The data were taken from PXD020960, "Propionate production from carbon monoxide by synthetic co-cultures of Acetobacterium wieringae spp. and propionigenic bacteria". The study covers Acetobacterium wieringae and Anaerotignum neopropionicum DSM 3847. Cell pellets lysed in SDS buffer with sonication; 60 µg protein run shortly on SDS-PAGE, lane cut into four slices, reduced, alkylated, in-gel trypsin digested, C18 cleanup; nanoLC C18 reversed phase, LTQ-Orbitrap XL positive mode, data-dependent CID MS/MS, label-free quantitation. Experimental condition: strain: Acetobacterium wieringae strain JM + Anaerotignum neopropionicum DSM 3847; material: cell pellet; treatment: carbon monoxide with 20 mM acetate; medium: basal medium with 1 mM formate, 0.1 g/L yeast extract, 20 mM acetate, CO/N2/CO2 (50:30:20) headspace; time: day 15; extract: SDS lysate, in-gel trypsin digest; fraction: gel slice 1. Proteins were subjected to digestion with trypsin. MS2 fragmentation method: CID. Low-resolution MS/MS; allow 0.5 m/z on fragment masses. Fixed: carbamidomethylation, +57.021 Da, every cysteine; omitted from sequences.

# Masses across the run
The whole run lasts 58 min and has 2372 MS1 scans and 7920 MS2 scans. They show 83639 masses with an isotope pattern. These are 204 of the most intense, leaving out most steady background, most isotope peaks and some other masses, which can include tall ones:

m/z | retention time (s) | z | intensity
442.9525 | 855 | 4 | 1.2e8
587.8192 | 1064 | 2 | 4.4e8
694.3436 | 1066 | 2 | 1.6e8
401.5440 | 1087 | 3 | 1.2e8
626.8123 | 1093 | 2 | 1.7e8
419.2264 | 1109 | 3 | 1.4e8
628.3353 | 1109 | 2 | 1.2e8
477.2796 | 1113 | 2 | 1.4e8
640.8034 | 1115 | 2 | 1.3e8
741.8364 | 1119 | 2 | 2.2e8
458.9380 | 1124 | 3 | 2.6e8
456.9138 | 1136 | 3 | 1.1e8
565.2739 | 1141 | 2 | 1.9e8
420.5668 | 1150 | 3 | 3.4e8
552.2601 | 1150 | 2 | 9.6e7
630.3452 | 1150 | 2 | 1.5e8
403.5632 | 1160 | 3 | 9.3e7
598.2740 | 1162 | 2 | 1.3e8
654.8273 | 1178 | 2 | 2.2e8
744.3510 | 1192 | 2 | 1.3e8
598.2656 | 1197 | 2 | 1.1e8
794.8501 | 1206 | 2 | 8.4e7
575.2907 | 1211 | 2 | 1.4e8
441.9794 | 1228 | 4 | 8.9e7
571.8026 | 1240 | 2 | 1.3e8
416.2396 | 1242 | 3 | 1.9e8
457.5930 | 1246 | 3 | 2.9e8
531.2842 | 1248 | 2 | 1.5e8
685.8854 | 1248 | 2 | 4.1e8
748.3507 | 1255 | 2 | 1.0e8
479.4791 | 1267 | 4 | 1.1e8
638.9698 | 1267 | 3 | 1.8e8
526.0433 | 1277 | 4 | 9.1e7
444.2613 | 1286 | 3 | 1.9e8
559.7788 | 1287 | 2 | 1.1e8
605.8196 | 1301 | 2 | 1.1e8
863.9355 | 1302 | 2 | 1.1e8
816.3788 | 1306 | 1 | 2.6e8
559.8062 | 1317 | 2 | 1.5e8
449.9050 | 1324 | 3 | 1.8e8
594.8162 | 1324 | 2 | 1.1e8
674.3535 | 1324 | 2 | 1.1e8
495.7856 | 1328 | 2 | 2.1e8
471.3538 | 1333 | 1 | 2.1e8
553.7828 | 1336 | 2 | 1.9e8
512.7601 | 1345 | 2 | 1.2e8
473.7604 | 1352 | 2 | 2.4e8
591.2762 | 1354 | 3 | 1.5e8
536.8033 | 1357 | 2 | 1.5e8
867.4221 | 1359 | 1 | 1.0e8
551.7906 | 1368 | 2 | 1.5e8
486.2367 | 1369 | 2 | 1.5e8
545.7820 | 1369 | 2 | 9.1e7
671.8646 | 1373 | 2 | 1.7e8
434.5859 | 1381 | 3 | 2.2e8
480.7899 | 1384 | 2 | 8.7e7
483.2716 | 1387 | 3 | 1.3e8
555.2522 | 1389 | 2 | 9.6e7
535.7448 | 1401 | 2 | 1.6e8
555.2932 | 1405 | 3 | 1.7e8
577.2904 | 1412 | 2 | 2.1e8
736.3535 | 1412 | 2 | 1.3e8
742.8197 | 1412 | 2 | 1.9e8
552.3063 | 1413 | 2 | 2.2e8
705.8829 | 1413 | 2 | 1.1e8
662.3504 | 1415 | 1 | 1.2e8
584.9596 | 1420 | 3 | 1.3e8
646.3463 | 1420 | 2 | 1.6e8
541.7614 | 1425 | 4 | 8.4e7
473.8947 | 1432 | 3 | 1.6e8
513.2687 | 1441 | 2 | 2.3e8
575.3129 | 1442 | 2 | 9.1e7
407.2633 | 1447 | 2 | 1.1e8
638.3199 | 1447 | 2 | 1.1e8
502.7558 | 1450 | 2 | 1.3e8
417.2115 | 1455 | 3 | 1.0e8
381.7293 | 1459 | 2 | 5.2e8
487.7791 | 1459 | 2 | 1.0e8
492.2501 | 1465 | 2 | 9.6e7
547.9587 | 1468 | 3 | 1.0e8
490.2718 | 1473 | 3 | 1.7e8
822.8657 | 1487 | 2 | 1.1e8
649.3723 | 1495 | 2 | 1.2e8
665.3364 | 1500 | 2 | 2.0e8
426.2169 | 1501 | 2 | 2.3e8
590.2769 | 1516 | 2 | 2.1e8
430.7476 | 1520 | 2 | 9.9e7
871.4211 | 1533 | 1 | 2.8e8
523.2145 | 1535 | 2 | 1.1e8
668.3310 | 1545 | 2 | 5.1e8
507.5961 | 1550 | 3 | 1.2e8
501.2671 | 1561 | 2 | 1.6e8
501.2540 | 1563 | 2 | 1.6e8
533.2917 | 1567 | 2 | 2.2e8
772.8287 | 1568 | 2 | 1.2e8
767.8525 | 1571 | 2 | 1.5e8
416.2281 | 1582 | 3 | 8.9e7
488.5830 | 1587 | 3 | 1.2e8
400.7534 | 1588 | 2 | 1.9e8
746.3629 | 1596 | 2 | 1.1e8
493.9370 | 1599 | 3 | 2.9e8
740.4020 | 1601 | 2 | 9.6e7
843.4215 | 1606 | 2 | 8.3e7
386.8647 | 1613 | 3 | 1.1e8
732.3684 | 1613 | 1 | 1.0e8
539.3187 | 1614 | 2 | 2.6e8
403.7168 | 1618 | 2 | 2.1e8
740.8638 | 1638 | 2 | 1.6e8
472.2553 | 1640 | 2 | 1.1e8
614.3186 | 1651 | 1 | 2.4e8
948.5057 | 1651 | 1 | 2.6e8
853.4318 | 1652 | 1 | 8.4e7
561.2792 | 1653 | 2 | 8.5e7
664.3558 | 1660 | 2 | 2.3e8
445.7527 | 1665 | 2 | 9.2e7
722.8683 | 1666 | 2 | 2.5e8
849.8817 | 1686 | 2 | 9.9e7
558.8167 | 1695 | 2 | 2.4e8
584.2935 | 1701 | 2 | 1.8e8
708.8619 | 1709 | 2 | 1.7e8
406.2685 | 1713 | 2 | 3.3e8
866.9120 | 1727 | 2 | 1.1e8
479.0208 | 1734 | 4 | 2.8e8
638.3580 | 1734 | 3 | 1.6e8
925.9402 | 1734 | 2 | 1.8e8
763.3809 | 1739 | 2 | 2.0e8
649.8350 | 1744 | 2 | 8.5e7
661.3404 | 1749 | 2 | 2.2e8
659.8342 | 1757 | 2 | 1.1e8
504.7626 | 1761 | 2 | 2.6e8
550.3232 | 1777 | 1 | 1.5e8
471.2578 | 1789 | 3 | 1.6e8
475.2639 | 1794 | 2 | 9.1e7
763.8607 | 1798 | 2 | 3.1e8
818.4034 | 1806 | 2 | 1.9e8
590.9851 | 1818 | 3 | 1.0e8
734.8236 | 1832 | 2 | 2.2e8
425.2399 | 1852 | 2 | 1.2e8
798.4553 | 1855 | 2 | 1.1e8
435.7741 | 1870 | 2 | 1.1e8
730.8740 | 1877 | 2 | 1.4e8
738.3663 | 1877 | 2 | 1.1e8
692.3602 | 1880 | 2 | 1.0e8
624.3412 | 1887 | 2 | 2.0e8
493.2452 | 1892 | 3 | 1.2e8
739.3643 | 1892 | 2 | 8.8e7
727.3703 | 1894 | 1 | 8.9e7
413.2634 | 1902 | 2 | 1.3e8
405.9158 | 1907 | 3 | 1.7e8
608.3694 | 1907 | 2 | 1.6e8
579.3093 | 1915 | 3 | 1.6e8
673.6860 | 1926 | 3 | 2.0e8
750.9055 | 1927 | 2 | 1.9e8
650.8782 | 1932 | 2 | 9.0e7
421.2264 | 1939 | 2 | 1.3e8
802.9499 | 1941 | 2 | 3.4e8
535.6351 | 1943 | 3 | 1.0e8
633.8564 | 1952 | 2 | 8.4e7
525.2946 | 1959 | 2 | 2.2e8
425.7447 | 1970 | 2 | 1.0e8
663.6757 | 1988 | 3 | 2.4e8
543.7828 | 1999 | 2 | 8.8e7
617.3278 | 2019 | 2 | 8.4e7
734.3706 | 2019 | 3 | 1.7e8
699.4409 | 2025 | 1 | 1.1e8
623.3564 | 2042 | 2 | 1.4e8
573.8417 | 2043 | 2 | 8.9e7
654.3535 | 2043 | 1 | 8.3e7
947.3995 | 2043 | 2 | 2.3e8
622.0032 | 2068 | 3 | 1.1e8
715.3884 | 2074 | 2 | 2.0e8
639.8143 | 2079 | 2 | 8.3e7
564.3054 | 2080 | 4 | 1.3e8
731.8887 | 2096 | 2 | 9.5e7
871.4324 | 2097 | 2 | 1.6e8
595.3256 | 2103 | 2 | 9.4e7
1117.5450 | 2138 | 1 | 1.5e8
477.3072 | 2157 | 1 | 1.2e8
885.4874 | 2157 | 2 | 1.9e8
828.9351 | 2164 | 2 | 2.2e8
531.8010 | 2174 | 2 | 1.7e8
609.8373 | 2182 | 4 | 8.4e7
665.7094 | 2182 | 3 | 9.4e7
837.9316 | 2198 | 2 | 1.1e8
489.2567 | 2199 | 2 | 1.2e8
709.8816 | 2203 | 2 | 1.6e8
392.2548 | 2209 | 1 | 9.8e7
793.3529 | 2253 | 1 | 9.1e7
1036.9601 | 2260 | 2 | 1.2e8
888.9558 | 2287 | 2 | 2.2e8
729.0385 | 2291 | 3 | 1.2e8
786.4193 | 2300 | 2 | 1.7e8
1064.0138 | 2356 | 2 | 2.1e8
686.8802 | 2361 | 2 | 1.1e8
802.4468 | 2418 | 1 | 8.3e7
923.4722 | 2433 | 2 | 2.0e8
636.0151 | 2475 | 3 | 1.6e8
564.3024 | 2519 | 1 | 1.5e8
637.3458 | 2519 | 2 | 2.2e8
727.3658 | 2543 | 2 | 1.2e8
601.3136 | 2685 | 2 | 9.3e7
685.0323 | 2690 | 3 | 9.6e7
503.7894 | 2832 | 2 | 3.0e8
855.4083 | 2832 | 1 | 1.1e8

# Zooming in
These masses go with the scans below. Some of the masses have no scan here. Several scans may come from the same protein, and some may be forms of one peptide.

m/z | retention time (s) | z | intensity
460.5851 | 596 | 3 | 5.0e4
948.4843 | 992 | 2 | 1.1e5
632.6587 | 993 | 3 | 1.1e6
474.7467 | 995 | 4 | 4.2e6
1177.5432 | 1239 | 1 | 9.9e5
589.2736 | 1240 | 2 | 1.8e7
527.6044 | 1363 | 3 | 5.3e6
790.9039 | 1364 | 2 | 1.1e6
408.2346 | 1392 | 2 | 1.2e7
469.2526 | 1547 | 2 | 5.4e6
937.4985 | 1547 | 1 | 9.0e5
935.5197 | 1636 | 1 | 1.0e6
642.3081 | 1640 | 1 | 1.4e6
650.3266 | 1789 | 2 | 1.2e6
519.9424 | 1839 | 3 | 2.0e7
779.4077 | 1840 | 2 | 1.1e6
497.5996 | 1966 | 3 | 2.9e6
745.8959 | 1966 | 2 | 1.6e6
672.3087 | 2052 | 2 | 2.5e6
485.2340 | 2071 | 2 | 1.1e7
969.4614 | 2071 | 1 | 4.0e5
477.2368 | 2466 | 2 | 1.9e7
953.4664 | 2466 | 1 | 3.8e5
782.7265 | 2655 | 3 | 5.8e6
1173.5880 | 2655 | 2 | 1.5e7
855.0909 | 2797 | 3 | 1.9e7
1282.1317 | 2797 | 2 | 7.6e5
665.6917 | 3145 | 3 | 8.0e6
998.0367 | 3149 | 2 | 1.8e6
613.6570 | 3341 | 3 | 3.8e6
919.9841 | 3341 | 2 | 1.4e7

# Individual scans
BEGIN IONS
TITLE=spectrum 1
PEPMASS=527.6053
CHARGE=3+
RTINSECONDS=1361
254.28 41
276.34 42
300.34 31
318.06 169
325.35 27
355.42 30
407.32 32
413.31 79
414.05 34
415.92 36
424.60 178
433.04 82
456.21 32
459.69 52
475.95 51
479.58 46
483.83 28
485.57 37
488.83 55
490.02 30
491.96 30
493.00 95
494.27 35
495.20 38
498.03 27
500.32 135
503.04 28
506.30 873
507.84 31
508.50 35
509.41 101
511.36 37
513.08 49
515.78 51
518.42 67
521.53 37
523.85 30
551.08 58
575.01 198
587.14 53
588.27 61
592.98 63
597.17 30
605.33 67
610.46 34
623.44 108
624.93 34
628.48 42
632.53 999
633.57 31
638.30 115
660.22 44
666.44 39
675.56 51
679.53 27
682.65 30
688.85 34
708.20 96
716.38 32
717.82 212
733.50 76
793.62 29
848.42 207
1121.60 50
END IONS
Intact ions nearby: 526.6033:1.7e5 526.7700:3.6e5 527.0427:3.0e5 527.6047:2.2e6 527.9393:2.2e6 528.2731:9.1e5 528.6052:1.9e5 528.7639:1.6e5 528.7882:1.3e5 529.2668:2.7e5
Ion assignments:
ion	m/z
b3	318.06
y8^2	424.60
b4	433.04
y9^2	488.83
y4	494.27
b10^2	515.78
y11^2	575.01
b6	605.33
y12-H2O^2	623.44
y12^2	632.53
y6	638.30
y13^2	688.85
b14^2 or y14^2	717.82
y8	848.42
ID: M(ox)GIDATKPLSGYSPK (0.99)

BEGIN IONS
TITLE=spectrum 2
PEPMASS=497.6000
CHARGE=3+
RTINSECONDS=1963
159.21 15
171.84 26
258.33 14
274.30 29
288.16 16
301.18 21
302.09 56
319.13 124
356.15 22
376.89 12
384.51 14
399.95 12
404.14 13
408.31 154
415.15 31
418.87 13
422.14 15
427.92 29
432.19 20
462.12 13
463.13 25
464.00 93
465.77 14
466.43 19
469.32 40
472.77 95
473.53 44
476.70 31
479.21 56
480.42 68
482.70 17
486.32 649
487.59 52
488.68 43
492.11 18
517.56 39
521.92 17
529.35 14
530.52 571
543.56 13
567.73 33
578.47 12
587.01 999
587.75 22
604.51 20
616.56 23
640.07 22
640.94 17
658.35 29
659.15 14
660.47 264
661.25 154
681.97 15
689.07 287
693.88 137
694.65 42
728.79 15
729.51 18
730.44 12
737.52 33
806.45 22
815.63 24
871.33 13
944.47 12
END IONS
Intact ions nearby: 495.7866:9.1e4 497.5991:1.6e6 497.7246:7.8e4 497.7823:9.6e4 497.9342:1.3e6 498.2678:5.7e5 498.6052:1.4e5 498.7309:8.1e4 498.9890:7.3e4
Ion assignments:
ion	m/z
b3-H2O	301.18
b3-NH3	302.09
b3	319.13
y7^2	408.31
b4-NH3	415.15
y8-H2O^2	464.00
y8^2	472.77
y9^2	530.52
y10^2	587.01
y5	616.56
b6-H2O	658.35
b6-H2O iso1	659.15
y11^2	660.47
y12^2	689.07
y7	815.63
ID: NGFLDEAKVQLEK (0.99)

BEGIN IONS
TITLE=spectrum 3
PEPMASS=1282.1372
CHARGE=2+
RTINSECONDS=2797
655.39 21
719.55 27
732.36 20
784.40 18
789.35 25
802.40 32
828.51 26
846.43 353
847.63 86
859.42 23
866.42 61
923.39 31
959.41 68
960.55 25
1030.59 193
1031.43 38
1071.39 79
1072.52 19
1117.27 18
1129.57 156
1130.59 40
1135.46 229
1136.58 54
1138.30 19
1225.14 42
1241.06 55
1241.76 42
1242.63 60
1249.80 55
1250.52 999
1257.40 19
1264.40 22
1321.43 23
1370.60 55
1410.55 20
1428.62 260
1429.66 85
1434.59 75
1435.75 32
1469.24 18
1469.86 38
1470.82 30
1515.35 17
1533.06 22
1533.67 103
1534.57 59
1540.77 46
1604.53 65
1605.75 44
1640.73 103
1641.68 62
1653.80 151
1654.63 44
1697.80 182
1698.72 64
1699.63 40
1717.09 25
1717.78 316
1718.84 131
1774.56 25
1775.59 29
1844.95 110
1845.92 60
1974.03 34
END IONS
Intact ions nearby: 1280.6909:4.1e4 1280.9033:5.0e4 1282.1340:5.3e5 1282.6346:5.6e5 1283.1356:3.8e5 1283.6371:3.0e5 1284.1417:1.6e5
Ion assignments:
ion	m/z
y8	732.36
y9	789.35
y10	846.43
y10 iso1	847.63
b8	866.42
b9	923.39
y11	959.41
y11 iso1	960.55
y12	1030.59
y12 iso1	1031.43
y13	1129.57
y13 iso1	1130.59
b11	1135.46
b11 iso1	1136.58
y24^2	1225.14
y14	1242.63
b12	1321.43
y15	1428.62
y15 iso1	1429.66
b13	1434.59
b13 iso1	1435.75
b14	1533.67
b14 iso1	1534.57
y17	1640.73
y17 iso1	1641.68
y18	1697.80
y18 iso1	1698.72
b16	1717.78
b16 iso1	1718.84
y19	1844.95
y19 iso1	1845.92
y20	1974.03
ID: GGKEM(ox)AEFGPDWIVAIGGGSALDAAK (0.99)

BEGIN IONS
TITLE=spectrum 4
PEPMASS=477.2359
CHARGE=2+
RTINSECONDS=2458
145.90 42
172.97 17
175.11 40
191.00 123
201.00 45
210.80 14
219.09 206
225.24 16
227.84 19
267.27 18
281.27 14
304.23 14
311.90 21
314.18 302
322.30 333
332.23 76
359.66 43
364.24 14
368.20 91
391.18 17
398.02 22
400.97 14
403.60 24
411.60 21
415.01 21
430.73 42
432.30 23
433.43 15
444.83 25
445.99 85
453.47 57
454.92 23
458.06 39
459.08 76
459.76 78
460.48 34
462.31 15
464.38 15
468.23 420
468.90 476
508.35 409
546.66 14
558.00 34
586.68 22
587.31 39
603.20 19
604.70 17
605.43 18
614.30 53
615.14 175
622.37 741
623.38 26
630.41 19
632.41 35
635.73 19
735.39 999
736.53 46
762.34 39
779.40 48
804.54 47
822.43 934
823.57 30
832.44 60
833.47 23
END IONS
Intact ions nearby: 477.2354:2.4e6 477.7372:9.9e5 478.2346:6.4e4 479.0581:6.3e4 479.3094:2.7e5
Ion assignments:
ion	m/z
y1	175.11
a2	191.00
b2	219.09
b3-H2O	314.18
y2	322.30
b3	332.23
y5^2	368.20
precursor-H2O^2	468.23
y3	508.35
b5-H2O	614.30
y4	622.37
y4 iso1	623.38
b5	632.41
y5	735.39
y5 iso1	736.53
b6-NH3	762.34
b6	779.40
y6-H2O	804.54
y6	822.43
y6 iso1	823.57
ID: MSLNWFR (0.99)

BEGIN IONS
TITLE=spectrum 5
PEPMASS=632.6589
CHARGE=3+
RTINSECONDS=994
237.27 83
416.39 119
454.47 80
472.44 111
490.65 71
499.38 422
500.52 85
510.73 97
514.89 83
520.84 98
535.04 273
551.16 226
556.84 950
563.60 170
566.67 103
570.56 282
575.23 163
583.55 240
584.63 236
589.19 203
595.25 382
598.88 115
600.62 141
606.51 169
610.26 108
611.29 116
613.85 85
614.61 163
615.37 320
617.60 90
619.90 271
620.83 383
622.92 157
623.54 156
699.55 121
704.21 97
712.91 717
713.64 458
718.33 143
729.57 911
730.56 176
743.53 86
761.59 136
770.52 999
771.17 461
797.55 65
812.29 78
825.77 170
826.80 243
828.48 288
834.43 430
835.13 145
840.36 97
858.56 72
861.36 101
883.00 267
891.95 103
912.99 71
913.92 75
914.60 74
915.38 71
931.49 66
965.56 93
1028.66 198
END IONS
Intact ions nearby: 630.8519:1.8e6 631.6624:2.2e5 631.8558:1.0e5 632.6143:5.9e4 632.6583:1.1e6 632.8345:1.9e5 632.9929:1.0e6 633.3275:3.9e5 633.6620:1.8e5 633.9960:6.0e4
Ion assignments:
ion	m/z
b4	472.44
y4	499.38
y4 iso1	500.52
b9^2	535.04
y14^3	556.84
y9^2	563.60
y15^3	595.25
y10^2	619.90
b12^2	699.55
y12^2	712.91
y6	729.57
y6 iso1	730.56
y13^2	770.52
b14^2	797.55
y7	828.48
y14^2	834.43
b15^2	861.36
y15^2	891.95
b8	931.49
y8	965.56
ID: LDKDGEICHVTEPVKR (0.99)

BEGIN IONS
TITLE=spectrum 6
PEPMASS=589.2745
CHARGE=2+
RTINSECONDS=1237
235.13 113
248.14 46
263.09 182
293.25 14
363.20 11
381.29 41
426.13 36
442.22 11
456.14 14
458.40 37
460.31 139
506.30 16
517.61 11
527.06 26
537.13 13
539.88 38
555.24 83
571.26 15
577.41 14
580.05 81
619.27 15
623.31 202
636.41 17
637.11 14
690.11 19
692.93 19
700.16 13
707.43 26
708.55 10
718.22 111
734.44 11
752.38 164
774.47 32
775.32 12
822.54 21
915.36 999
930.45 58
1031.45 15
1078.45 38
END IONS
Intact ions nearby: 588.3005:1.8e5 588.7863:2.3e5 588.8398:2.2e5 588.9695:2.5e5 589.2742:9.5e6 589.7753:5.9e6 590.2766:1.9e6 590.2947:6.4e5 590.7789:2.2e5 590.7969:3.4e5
Ion assignments:
ion	m/z
a2	235.13
y2	248.14
b2	263.09
y3	363.20
b3	426.13
y7^2	458.40
y4	460.31
y8^2	539.88
b4	555.24
precursor-H2O^2	580.05
y5	623.31
b5	718.22
y6	752.38
y7	915.36
b7	930.45
b8	1031.45
y8	1078.45
ID: VYYEYPDTK (0.99)

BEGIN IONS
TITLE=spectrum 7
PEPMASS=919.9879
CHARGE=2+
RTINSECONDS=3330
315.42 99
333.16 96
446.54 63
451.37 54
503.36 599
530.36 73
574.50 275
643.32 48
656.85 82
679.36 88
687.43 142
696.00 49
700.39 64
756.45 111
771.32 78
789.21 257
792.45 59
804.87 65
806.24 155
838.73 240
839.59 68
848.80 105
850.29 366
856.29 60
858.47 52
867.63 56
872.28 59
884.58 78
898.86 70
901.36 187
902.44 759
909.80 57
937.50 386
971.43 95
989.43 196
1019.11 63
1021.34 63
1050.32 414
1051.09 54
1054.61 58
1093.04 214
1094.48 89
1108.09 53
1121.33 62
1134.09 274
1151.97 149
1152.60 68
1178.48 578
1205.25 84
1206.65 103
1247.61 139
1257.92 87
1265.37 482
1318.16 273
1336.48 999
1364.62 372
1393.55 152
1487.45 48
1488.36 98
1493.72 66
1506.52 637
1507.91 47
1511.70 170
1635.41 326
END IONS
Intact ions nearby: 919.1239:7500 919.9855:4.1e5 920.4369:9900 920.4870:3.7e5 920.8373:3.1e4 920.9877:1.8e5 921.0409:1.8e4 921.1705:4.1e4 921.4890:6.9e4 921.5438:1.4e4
Ion assignments:
ion	m/z
y3	333.16
y5	503.36
b6-H2O	643.32
y7	687.43
b7-H2O	700.39
y15^2	756.45
b8-H2O	771.32
b8	789.21
y16^2	806.24
y8	850.29
b9	902.44
y9	937.50
b10-H2O	971.43
b10	989.43
y10	1050.32
y11	1121.33
b11	1152.60
y12	1178.48
b12-H2O	1247.61
b12	1265.37
b13	1336.48
y14	1364.62
b14	1393.55
y15-H2O	1493.72
b15	1506.52
y15	1511.70
b16	1635.41
ID: DIVFGEGALSYLAGLEGK (0.90)

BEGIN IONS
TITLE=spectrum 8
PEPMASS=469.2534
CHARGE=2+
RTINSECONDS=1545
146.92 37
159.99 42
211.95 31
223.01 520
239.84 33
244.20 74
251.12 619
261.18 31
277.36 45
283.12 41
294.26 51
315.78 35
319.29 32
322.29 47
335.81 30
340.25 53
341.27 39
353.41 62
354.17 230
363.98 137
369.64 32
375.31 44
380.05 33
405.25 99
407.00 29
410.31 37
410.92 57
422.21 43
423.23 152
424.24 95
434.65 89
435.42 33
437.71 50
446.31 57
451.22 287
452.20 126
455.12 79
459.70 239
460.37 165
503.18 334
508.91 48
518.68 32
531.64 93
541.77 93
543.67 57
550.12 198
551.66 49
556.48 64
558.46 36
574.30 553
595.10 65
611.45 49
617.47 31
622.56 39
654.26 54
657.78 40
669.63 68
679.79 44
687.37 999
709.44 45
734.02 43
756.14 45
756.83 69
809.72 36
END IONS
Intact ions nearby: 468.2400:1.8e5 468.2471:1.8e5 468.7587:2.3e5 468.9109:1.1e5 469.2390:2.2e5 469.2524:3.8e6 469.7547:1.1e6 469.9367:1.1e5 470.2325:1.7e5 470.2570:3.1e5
Relative to scan 7, the neutral mass is about 901.47 Da lighter. The peaks in common include scan 7's y5 and y7. Moved by the same mass: scan 7's b11 to 251.12 (b2 here), b12 to 363.98 (b3 here).
Ion assignments:
ion	m/z
a2	223.01
b2	251.12
b3	363.98
y4	446.31
precursor-H2O^2	460.37
y5	503.18
y6	574.30
y7	687.37
ID: SYLAGLEGK (0.99)

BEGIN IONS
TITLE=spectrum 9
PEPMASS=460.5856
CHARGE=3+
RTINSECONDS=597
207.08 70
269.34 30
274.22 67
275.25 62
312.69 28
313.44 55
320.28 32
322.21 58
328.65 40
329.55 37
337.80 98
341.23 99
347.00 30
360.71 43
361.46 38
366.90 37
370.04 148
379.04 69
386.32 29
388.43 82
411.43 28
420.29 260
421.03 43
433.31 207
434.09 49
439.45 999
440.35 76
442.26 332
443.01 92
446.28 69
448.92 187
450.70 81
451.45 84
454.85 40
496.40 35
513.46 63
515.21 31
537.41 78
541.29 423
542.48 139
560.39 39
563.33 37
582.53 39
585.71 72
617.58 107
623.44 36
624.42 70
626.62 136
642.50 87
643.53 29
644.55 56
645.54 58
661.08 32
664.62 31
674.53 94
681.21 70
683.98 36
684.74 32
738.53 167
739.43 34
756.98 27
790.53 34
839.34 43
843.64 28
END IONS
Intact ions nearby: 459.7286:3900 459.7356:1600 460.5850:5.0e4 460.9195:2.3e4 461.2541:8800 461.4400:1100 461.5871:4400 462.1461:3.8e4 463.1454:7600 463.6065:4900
Ion assignments:
ion	m/z
y6^2 or b7-H2O^2	341.23
y7^2 or b8-H2O^2	370.04
y8^2	420.29
y3-NH3	433.31
b4	442.26
y4	537.41
b5	541.29
b5 iso1	542.48
b12^2	617.58
y5	624.42
b6	642.50
b6 iso1	643.53
y7	738.53
y7 iso1	739.43
b9	843.64
ID: RATLVTGGSSM(ox)RK (0.99)

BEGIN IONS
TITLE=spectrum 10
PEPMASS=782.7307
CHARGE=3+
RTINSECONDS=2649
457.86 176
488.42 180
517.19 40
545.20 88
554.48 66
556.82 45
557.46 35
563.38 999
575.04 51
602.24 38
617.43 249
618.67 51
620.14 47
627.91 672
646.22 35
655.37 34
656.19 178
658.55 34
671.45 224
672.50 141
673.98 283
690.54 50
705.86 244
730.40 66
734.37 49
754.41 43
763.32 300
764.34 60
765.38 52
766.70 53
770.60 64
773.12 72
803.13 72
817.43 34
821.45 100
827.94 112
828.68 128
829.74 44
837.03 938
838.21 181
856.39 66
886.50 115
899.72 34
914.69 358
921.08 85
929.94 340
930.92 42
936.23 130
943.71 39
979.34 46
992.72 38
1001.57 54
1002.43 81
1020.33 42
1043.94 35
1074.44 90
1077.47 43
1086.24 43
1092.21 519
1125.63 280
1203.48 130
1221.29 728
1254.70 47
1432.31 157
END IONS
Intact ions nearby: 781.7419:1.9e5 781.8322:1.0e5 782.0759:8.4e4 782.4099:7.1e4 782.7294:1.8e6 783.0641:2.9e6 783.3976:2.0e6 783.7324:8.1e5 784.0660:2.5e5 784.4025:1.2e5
Ion assignments:
ion	m/z
y8^2	457.86
y4	488.42
y10^2	563.38
b12-H2O^2	602.24
y5	617.43
y11^2	627.91
b7-H2O	656.19
y13^2	705.86
y6	730.40
y14^2	763.32
y7	817.43
b8	821.45
y15-H2O^2	827.94
y15^2	837.03
b17-H2O^2	856.39
y16^2	886.50
y8	914.69
b18-H2O^2 or y17-H2O^2	921.08
y17^2 or b18^2	929.94
b9	936.23
b11-H2O	1074.44
y10	1125.63
b12-H2O	1203.48
y11	1254.70
ID: AGMEVSVFDGVEPNPSIETVIR (0.99)

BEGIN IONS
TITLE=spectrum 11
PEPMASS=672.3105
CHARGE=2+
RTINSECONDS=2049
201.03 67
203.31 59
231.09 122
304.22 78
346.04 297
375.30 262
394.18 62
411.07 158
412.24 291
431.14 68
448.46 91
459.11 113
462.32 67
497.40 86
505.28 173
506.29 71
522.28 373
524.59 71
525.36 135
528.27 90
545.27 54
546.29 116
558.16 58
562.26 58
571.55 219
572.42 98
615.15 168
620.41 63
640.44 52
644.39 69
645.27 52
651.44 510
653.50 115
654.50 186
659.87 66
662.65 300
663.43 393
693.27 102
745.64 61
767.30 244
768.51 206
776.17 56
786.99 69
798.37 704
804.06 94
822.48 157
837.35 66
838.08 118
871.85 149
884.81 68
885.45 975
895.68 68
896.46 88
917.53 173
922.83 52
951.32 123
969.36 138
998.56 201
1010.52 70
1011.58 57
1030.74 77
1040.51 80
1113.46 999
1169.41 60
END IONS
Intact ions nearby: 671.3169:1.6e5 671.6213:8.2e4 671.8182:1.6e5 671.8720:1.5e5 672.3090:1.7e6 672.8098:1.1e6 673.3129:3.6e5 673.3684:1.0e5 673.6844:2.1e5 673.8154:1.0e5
Ion assignments:
ion	m/z
a2	203.31
b2	231.09
y2	304.22
b3	346.04
y3	375.30
a4	431.14
b4	459.11
y4-NH3	505.28
y4-NH3 iso1	506.29
y4	522.28
b5-H2O	528.27
b5	546.29
y5	651.44
precursor-H2O^2	663.43
b6	693.27
y6	798.37
b7	822.48
y7	885.45
b8-H2O	951.32
b8	969.36
y8	998.56
b9	1040.51
y9	1113.46
b10	1169.41
ID: TEDLSFEFAER (0.99)

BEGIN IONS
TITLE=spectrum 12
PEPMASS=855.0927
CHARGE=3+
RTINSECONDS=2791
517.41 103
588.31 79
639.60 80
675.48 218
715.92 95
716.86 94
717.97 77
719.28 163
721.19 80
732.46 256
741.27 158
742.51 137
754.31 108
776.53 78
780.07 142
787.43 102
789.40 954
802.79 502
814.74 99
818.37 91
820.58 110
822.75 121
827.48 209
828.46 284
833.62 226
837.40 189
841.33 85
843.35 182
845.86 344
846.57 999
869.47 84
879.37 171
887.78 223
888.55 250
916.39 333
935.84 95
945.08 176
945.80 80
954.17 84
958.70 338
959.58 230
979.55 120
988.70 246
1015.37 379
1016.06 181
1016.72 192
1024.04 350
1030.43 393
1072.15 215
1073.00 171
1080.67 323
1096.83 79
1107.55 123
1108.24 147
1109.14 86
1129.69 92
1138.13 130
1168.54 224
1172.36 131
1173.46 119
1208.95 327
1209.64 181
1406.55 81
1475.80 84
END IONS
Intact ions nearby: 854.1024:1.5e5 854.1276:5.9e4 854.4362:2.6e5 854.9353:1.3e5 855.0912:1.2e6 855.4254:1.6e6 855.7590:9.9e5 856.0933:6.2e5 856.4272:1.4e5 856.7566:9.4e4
The same neutral mass as scan 3, at another charge and at about the same time. Shared peaks include that scan's y8, y9, y10, y12 and y13.
Ion assignments:
ion	m/z
y5	517.41
y6	588.31
y7	675.48
b7	719.28
y8	732.46
y9	789.40
b15^2	802.79
y10-H2O	828.46
y10	846.57
b18^2	916.39
b19^2	945.08
b20^2	988.70
b21^2	1024.04
y12	1030.43
b22^2	1080.67
y22^2	1096.83
a11	1107.55
y13	1129.69
b23^2	1138.13
b25^2	1208.95
ID: GGKEM(ox)AEFGPDWIVAIGGGSALDAAK (0.99)

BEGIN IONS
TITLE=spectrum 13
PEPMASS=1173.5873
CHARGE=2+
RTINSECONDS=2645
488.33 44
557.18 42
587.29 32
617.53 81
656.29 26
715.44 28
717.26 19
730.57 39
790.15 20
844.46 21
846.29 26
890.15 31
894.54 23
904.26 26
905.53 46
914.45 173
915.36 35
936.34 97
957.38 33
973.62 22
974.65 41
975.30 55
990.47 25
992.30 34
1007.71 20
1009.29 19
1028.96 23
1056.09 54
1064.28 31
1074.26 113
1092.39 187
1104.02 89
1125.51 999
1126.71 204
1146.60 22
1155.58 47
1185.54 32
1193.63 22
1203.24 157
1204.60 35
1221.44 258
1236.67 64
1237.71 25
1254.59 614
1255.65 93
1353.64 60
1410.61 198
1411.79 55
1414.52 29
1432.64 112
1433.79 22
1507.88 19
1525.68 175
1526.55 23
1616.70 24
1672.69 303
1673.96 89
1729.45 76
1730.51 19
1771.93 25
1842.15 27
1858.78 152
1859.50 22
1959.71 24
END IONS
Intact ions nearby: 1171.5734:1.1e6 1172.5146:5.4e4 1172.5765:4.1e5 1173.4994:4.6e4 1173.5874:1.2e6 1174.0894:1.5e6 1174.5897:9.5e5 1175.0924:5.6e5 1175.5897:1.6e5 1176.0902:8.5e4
The same neutral mass as scan 10, at another charge and at about the same time. The peaks in common include scan 10's b9, y4, y8, y10 and y11.
Ion assignments:
ion	m/z
y4	488.33
b6-H2O	557.18
b7-H2O	656.29
y8	914.45
y8 iso1	915.36
b9	936.34
b10-H2O	975.30
b11-H2O	1074.26
b11	1092.39
y10	1125.51
y10 iso1	1126.71
b12	1221.44
y11-H2O	1236.67
y11-H2O iso1	1237.71
y11	1254.59
y11 iso1	1255.65
y12	1353.64
y13	1410.61
y13 iso1	1411.79
b14-H2O	1414.52
b14	1432.64
b14 iso1	1433.79
y14	1525.68
y14 iso1	1526.55
b16	1616.70
y15	1672.69
y16	1771.93
b18 or y17	1858.78
b19	1959.71
ID: AGMEVSVFDGVEPNPSIETVIR (0.99)

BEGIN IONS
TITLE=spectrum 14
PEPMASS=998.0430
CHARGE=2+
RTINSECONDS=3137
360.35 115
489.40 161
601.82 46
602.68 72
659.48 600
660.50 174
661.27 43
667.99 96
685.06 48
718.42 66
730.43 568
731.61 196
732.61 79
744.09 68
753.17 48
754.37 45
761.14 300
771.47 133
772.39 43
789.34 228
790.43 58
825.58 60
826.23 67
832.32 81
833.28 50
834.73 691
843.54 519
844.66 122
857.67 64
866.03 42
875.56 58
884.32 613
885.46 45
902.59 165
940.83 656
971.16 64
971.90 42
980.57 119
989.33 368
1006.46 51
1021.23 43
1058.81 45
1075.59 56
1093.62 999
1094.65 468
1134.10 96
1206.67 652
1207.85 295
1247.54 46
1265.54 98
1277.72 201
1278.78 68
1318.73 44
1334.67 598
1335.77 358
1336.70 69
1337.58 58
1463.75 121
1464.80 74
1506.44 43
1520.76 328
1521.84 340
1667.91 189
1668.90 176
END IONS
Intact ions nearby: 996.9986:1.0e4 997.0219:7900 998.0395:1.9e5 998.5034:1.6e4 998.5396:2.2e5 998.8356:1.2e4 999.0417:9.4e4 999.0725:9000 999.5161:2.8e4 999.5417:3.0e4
Against scan 7, this peptide measures about 156.11 Da heavier. The peaks in common include that scan's b8, b12 and b13. Shifted by that mass: that scan's y3 to 489.40 (y4 here), y5 to 659.48 (y6 here), y7 to 843.54 (y8 here), y8 to 1006.46 (y9 here), y9 to 1093.62 (y10 here).
Ion assignments:
ion	m/z
y3	360.35
y4	489.40
y6	659.48
y6 iso1	660.50
y13^2	667.99
b7	718.42
y7	730.43
y7 iso1	731.61
y15^2	761.14
b8-H2O	771.47
b8	789.34
b8 iso1	790.43
y16^2	834.73
y8	843.54
y8 iso1	844.66
y17^2	884.32
y18^2	940.83
precursor-H2O^2	989.33
y9	1006.46
y10-H2O	1075.59
y10	1093.62
y10 iso1	1094.65
y11	1206.67
y11 iso1	1207.85
b12-H2O	1247.54
b12	1265.54
y12	1277.72
y12 iso1	1278.78
b13-H2O	1318.73
y13	1334.67
y13 iso1	1335.77
b13	1336.70
b13 iso1	1337.58
y14	1463.75
y14 iso1	1464.80
y15	1520.76
y15 iso1	1521.84
y16	1667.91
y16 iso1	1668.90
ID: DIVFGEGALSYLAGLEGKR (0.90)

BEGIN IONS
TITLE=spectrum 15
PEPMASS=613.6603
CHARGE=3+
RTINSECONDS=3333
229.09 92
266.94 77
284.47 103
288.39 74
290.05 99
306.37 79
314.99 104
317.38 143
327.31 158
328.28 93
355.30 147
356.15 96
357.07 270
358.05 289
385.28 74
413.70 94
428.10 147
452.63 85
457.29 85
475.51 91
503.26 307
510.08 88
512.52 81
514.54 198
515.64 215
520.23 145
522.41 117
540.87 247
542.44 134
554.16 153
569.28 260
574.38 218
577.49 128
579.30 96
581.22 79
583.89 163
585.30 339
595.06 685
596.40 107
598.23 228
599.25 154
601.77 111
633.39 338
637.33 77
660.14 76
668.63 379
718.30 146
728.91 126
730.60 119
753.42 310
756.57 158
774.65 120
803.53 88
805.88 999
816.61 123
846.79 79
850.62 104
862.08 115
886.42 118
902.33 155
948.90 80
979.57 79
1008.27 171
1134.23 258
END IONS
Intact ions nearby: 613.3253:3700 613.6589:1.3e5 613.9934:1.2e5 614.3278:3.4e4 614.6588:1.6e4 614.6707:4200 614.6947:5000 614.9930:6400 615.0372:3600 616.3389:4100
Same neutral mass as scan 7, at another charge and at about the same time. Shared peaks include that scan's b9, y5, y8, y15^2 and y16^2.
Ion assignments:
ion	m/z
b2	229.09
b4-H2O	457.29
y5	503.26
y6	574.38
b12^2	633.39
b13^2	668.63
b7	718.30
y15^2	756.57
y16^2	805.88
b17^2	846.79
y8	850.62
b9	902.33
ID: DIVFGEGALSYLAGLEGK (0.99)

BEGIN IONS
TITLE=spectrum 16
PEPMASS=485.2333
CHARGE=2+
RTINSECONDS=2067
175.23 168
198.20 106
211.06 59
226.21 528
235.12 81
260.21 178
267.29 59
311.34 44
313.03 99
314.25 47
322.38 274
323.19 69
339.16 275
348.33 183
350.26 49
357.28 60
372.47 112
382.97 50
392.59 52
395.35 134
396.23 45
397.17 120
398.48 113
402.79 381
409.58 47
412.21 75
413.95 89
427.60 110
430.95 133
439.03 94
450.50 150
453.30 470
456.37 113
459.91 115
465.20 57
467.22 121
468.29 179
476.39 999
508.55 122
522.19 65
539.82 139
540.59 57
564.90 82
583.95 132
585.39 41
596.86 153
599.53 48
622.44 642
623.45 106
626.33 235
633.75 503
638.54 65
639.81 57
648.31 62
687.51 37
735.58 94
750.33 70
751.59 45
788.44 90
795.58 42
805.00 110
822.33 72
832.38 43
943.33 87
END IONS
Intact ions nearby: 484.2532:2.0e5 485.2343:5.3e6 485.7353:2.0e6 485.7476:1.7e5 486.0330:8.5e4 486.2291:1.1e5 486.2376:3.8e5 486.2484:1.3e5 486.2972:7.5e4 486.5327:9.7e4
Relative to scan 4, this peptide measures about 15.99 Da heavier. Recurring here: scan 4's y1, y2, y3, y4 and y5. Shifted by that mass: that scan's b2 to 235.12, b3 to 348.33, b5 to 648.31, b6 to 795.58.
Ion assignments:
ion	m/z
y1	175.23
b2	235.12
y2	322.38
b3	348.33
precursor-H2O^2	476.39
y3	508.55
y4	622.44
y4 iso1	623.45
b5	648.31
y5	735.58
b6	795.58
ID: M(ox)SLNWFR (0.99)

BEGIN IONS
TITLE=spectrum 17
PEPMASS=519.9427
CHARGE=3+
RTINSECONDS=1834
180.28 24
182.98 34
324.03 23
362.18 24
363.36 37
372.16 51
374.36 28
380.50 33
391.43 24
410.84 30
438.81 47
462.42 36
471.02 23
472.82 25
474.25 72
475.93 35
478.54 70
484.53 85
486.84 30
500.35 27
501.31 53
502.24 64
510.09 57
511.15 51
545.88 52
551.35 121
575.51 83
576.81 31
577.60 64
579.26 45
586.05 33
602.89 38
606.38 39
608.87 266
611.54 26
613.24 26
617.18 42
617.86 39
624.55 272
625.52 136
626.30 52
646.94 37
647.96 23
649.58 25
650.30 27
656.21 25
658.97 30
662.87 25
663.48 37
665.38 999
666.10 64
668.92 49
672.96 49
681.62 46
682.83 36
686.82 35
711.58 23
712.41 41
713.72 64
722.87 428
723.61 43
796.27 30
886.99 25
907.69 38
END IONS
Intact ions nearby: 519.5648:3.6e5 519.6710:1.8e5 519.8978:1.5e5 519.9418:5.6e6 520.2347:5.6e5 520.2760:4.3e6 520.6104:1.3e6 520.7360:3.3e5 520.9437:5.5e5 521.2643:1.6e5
Ion assignments:
ion	m/z
y9^2	551.35
y10^2	608.87
y11^2	665.38
y12^2	722.87
ID: IDIDENVIEDVKR (0.90)

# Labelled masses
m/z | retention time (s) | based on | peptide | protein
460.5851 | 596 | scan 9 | RATLVTGGSSM(ox)RK | Iron-containing alcohol dehydrogenase (A0A5D0WWM4)
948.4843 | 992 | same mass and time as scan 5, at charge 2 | LDKDGEICHVTEPVKR | UbiD family decarboxylase (A0A5D0WJQ7)
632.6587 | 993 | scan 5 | LDKDGEICHVTEPVKR | UbiD family decarboxylase (A0A5D0WJQ7)
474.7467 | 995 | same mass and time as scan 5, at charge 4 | LDKDGEICHVTEPVKR | UbiD family decarboxylase (A0A5D0WJQ7)
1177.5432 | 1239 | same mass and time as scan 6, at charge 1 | VYYEYPDTK | Iron-containing alcohol dehydrogenase (A0A5D0WWM4)
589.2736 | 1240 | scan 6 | VYYEYPDTK | Iron-containing alcohol dehydrogenase (A0A5D0WWM4)
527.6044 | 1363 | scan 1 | M(ox)GIDATKPLSGYSPK | UbiD family decarboxylase (A0A5D0WJQ7)
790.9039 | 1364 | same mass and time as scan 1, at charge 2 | M(ox)GIDATKPLSGYSPK | UbiD family decarboxylase (A0A5D0WJQ7)
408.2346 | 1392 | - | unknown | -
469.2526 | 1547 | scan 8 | SYLAGLEGK | Iron-containing alcohol dehydrogenase (A0A5D0WWM4)
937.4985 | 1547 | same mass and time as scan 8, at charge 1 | SYLAGLEGK | Iron-containing alcohol dehydrogenase (A0A5D0WWM4)
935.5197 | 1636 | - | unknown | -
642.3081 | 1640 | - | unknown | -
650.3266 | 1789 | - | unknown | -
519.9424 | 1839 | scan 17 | IDIDENVIEDVKR | UbiD family decarboxylase (A0A5D0WJQ7)
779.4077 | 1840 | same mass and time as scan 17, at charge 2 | IDIDENVIEDVKR | UbiD family decarboxylase (A0A5D0WJQ7)
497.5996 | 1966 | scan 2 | NGFLDEAKVQLEK | Iron-containing alcohol dehydrogenase (A0A5D0WWM4)
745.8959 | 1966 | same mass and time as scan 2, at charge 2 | NGFLDEAKVQLEK | Iron-containing alcohol dehydrogenase (A0A5D0WWM4)
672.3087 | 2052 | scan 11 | TEDLSFEFAER | UbiD family decarboxylase (A0A5D0WJQ7)
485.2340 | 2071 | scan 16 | M(ox)SLNWFR | Iron-containing alcohol dehydrogenase (A0A5D0WWM4)
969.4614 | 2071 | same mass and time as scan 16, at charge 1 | M(ox)SLNWFR | Iron-containing alcohol dehydrogenase (A0A5D0WWM4)
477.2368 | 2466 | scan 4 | MSLNWFR | Iron-containing alcohol dehydrogenase (A0A5D0WWM4)
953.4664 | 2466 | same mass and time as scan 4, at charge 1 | MSLNWFR | Iron-containing alcohol dehydrogenase (A0A5D0WWM4)
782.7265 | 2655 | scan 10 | AGMEVSVFDGVEPNPSIETVIR | Iron-containing alcohol dehydrogenase (A0A5D0WWM4)
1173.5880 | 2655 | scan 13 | AGMEVSVFDGVEPNPSIETVIR | Iron-containing alcohol dehydrogenase (A0A5D0WWM4)
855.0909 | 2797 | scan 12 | GGKEM(ox)AEFGPDWIVAIGGGSALDAAK | Iron-containing alcohol dehydrogenase (A0A5D0WWM4)
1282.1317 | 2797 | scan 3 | GGKEM(ox)AEFGPDWIVAIGGGSALDAAK | Iron-containing alcohol dehydrogenase (A0A5D0WWM4)
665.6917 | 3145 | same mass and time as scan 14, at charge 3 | DIVFGEGALSYLAGLEGKR | Iron-containing alcohol dehydrogenase (A0A5D0WWM4)
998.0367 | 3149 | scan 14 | DIVFGEGALSYLAGLEGKR | Iron-containing alcohol dehydrogenase (A0A5D0WWM4)
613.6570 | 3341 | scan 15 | DIVFGEGALSYLAGLEGK | Iron-containing alcohol dehydrogenase (A0A5D0WWM4)
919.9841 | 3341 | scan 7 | DIVFGEGALSYLAGLEGK | Iron-containing alcohol dehydrogenase (A0A5D0WWM4)

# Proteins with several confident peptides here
- Scans 1, 5, 11 and 17: 4 peptides of UbiD family decarboxylase (FXB42_12370, A0A5D0WJQ7, Acetobacterium wieringae). These scans cover residues 12-27, 78-88 and 420-447 of its 453 residues.
- Scans 2, 3, 4, 6, 7, 8, 9, 10, 12, 13, 14, 15 and 16: 9 peptides of Iron-containing alcohol dehydrogenase (FXB42_01820, A0A5D0WWM4, Acetobacterium wieringae). These scans cover residues 1-7, 11-102 and 106-114 of its 385 residues.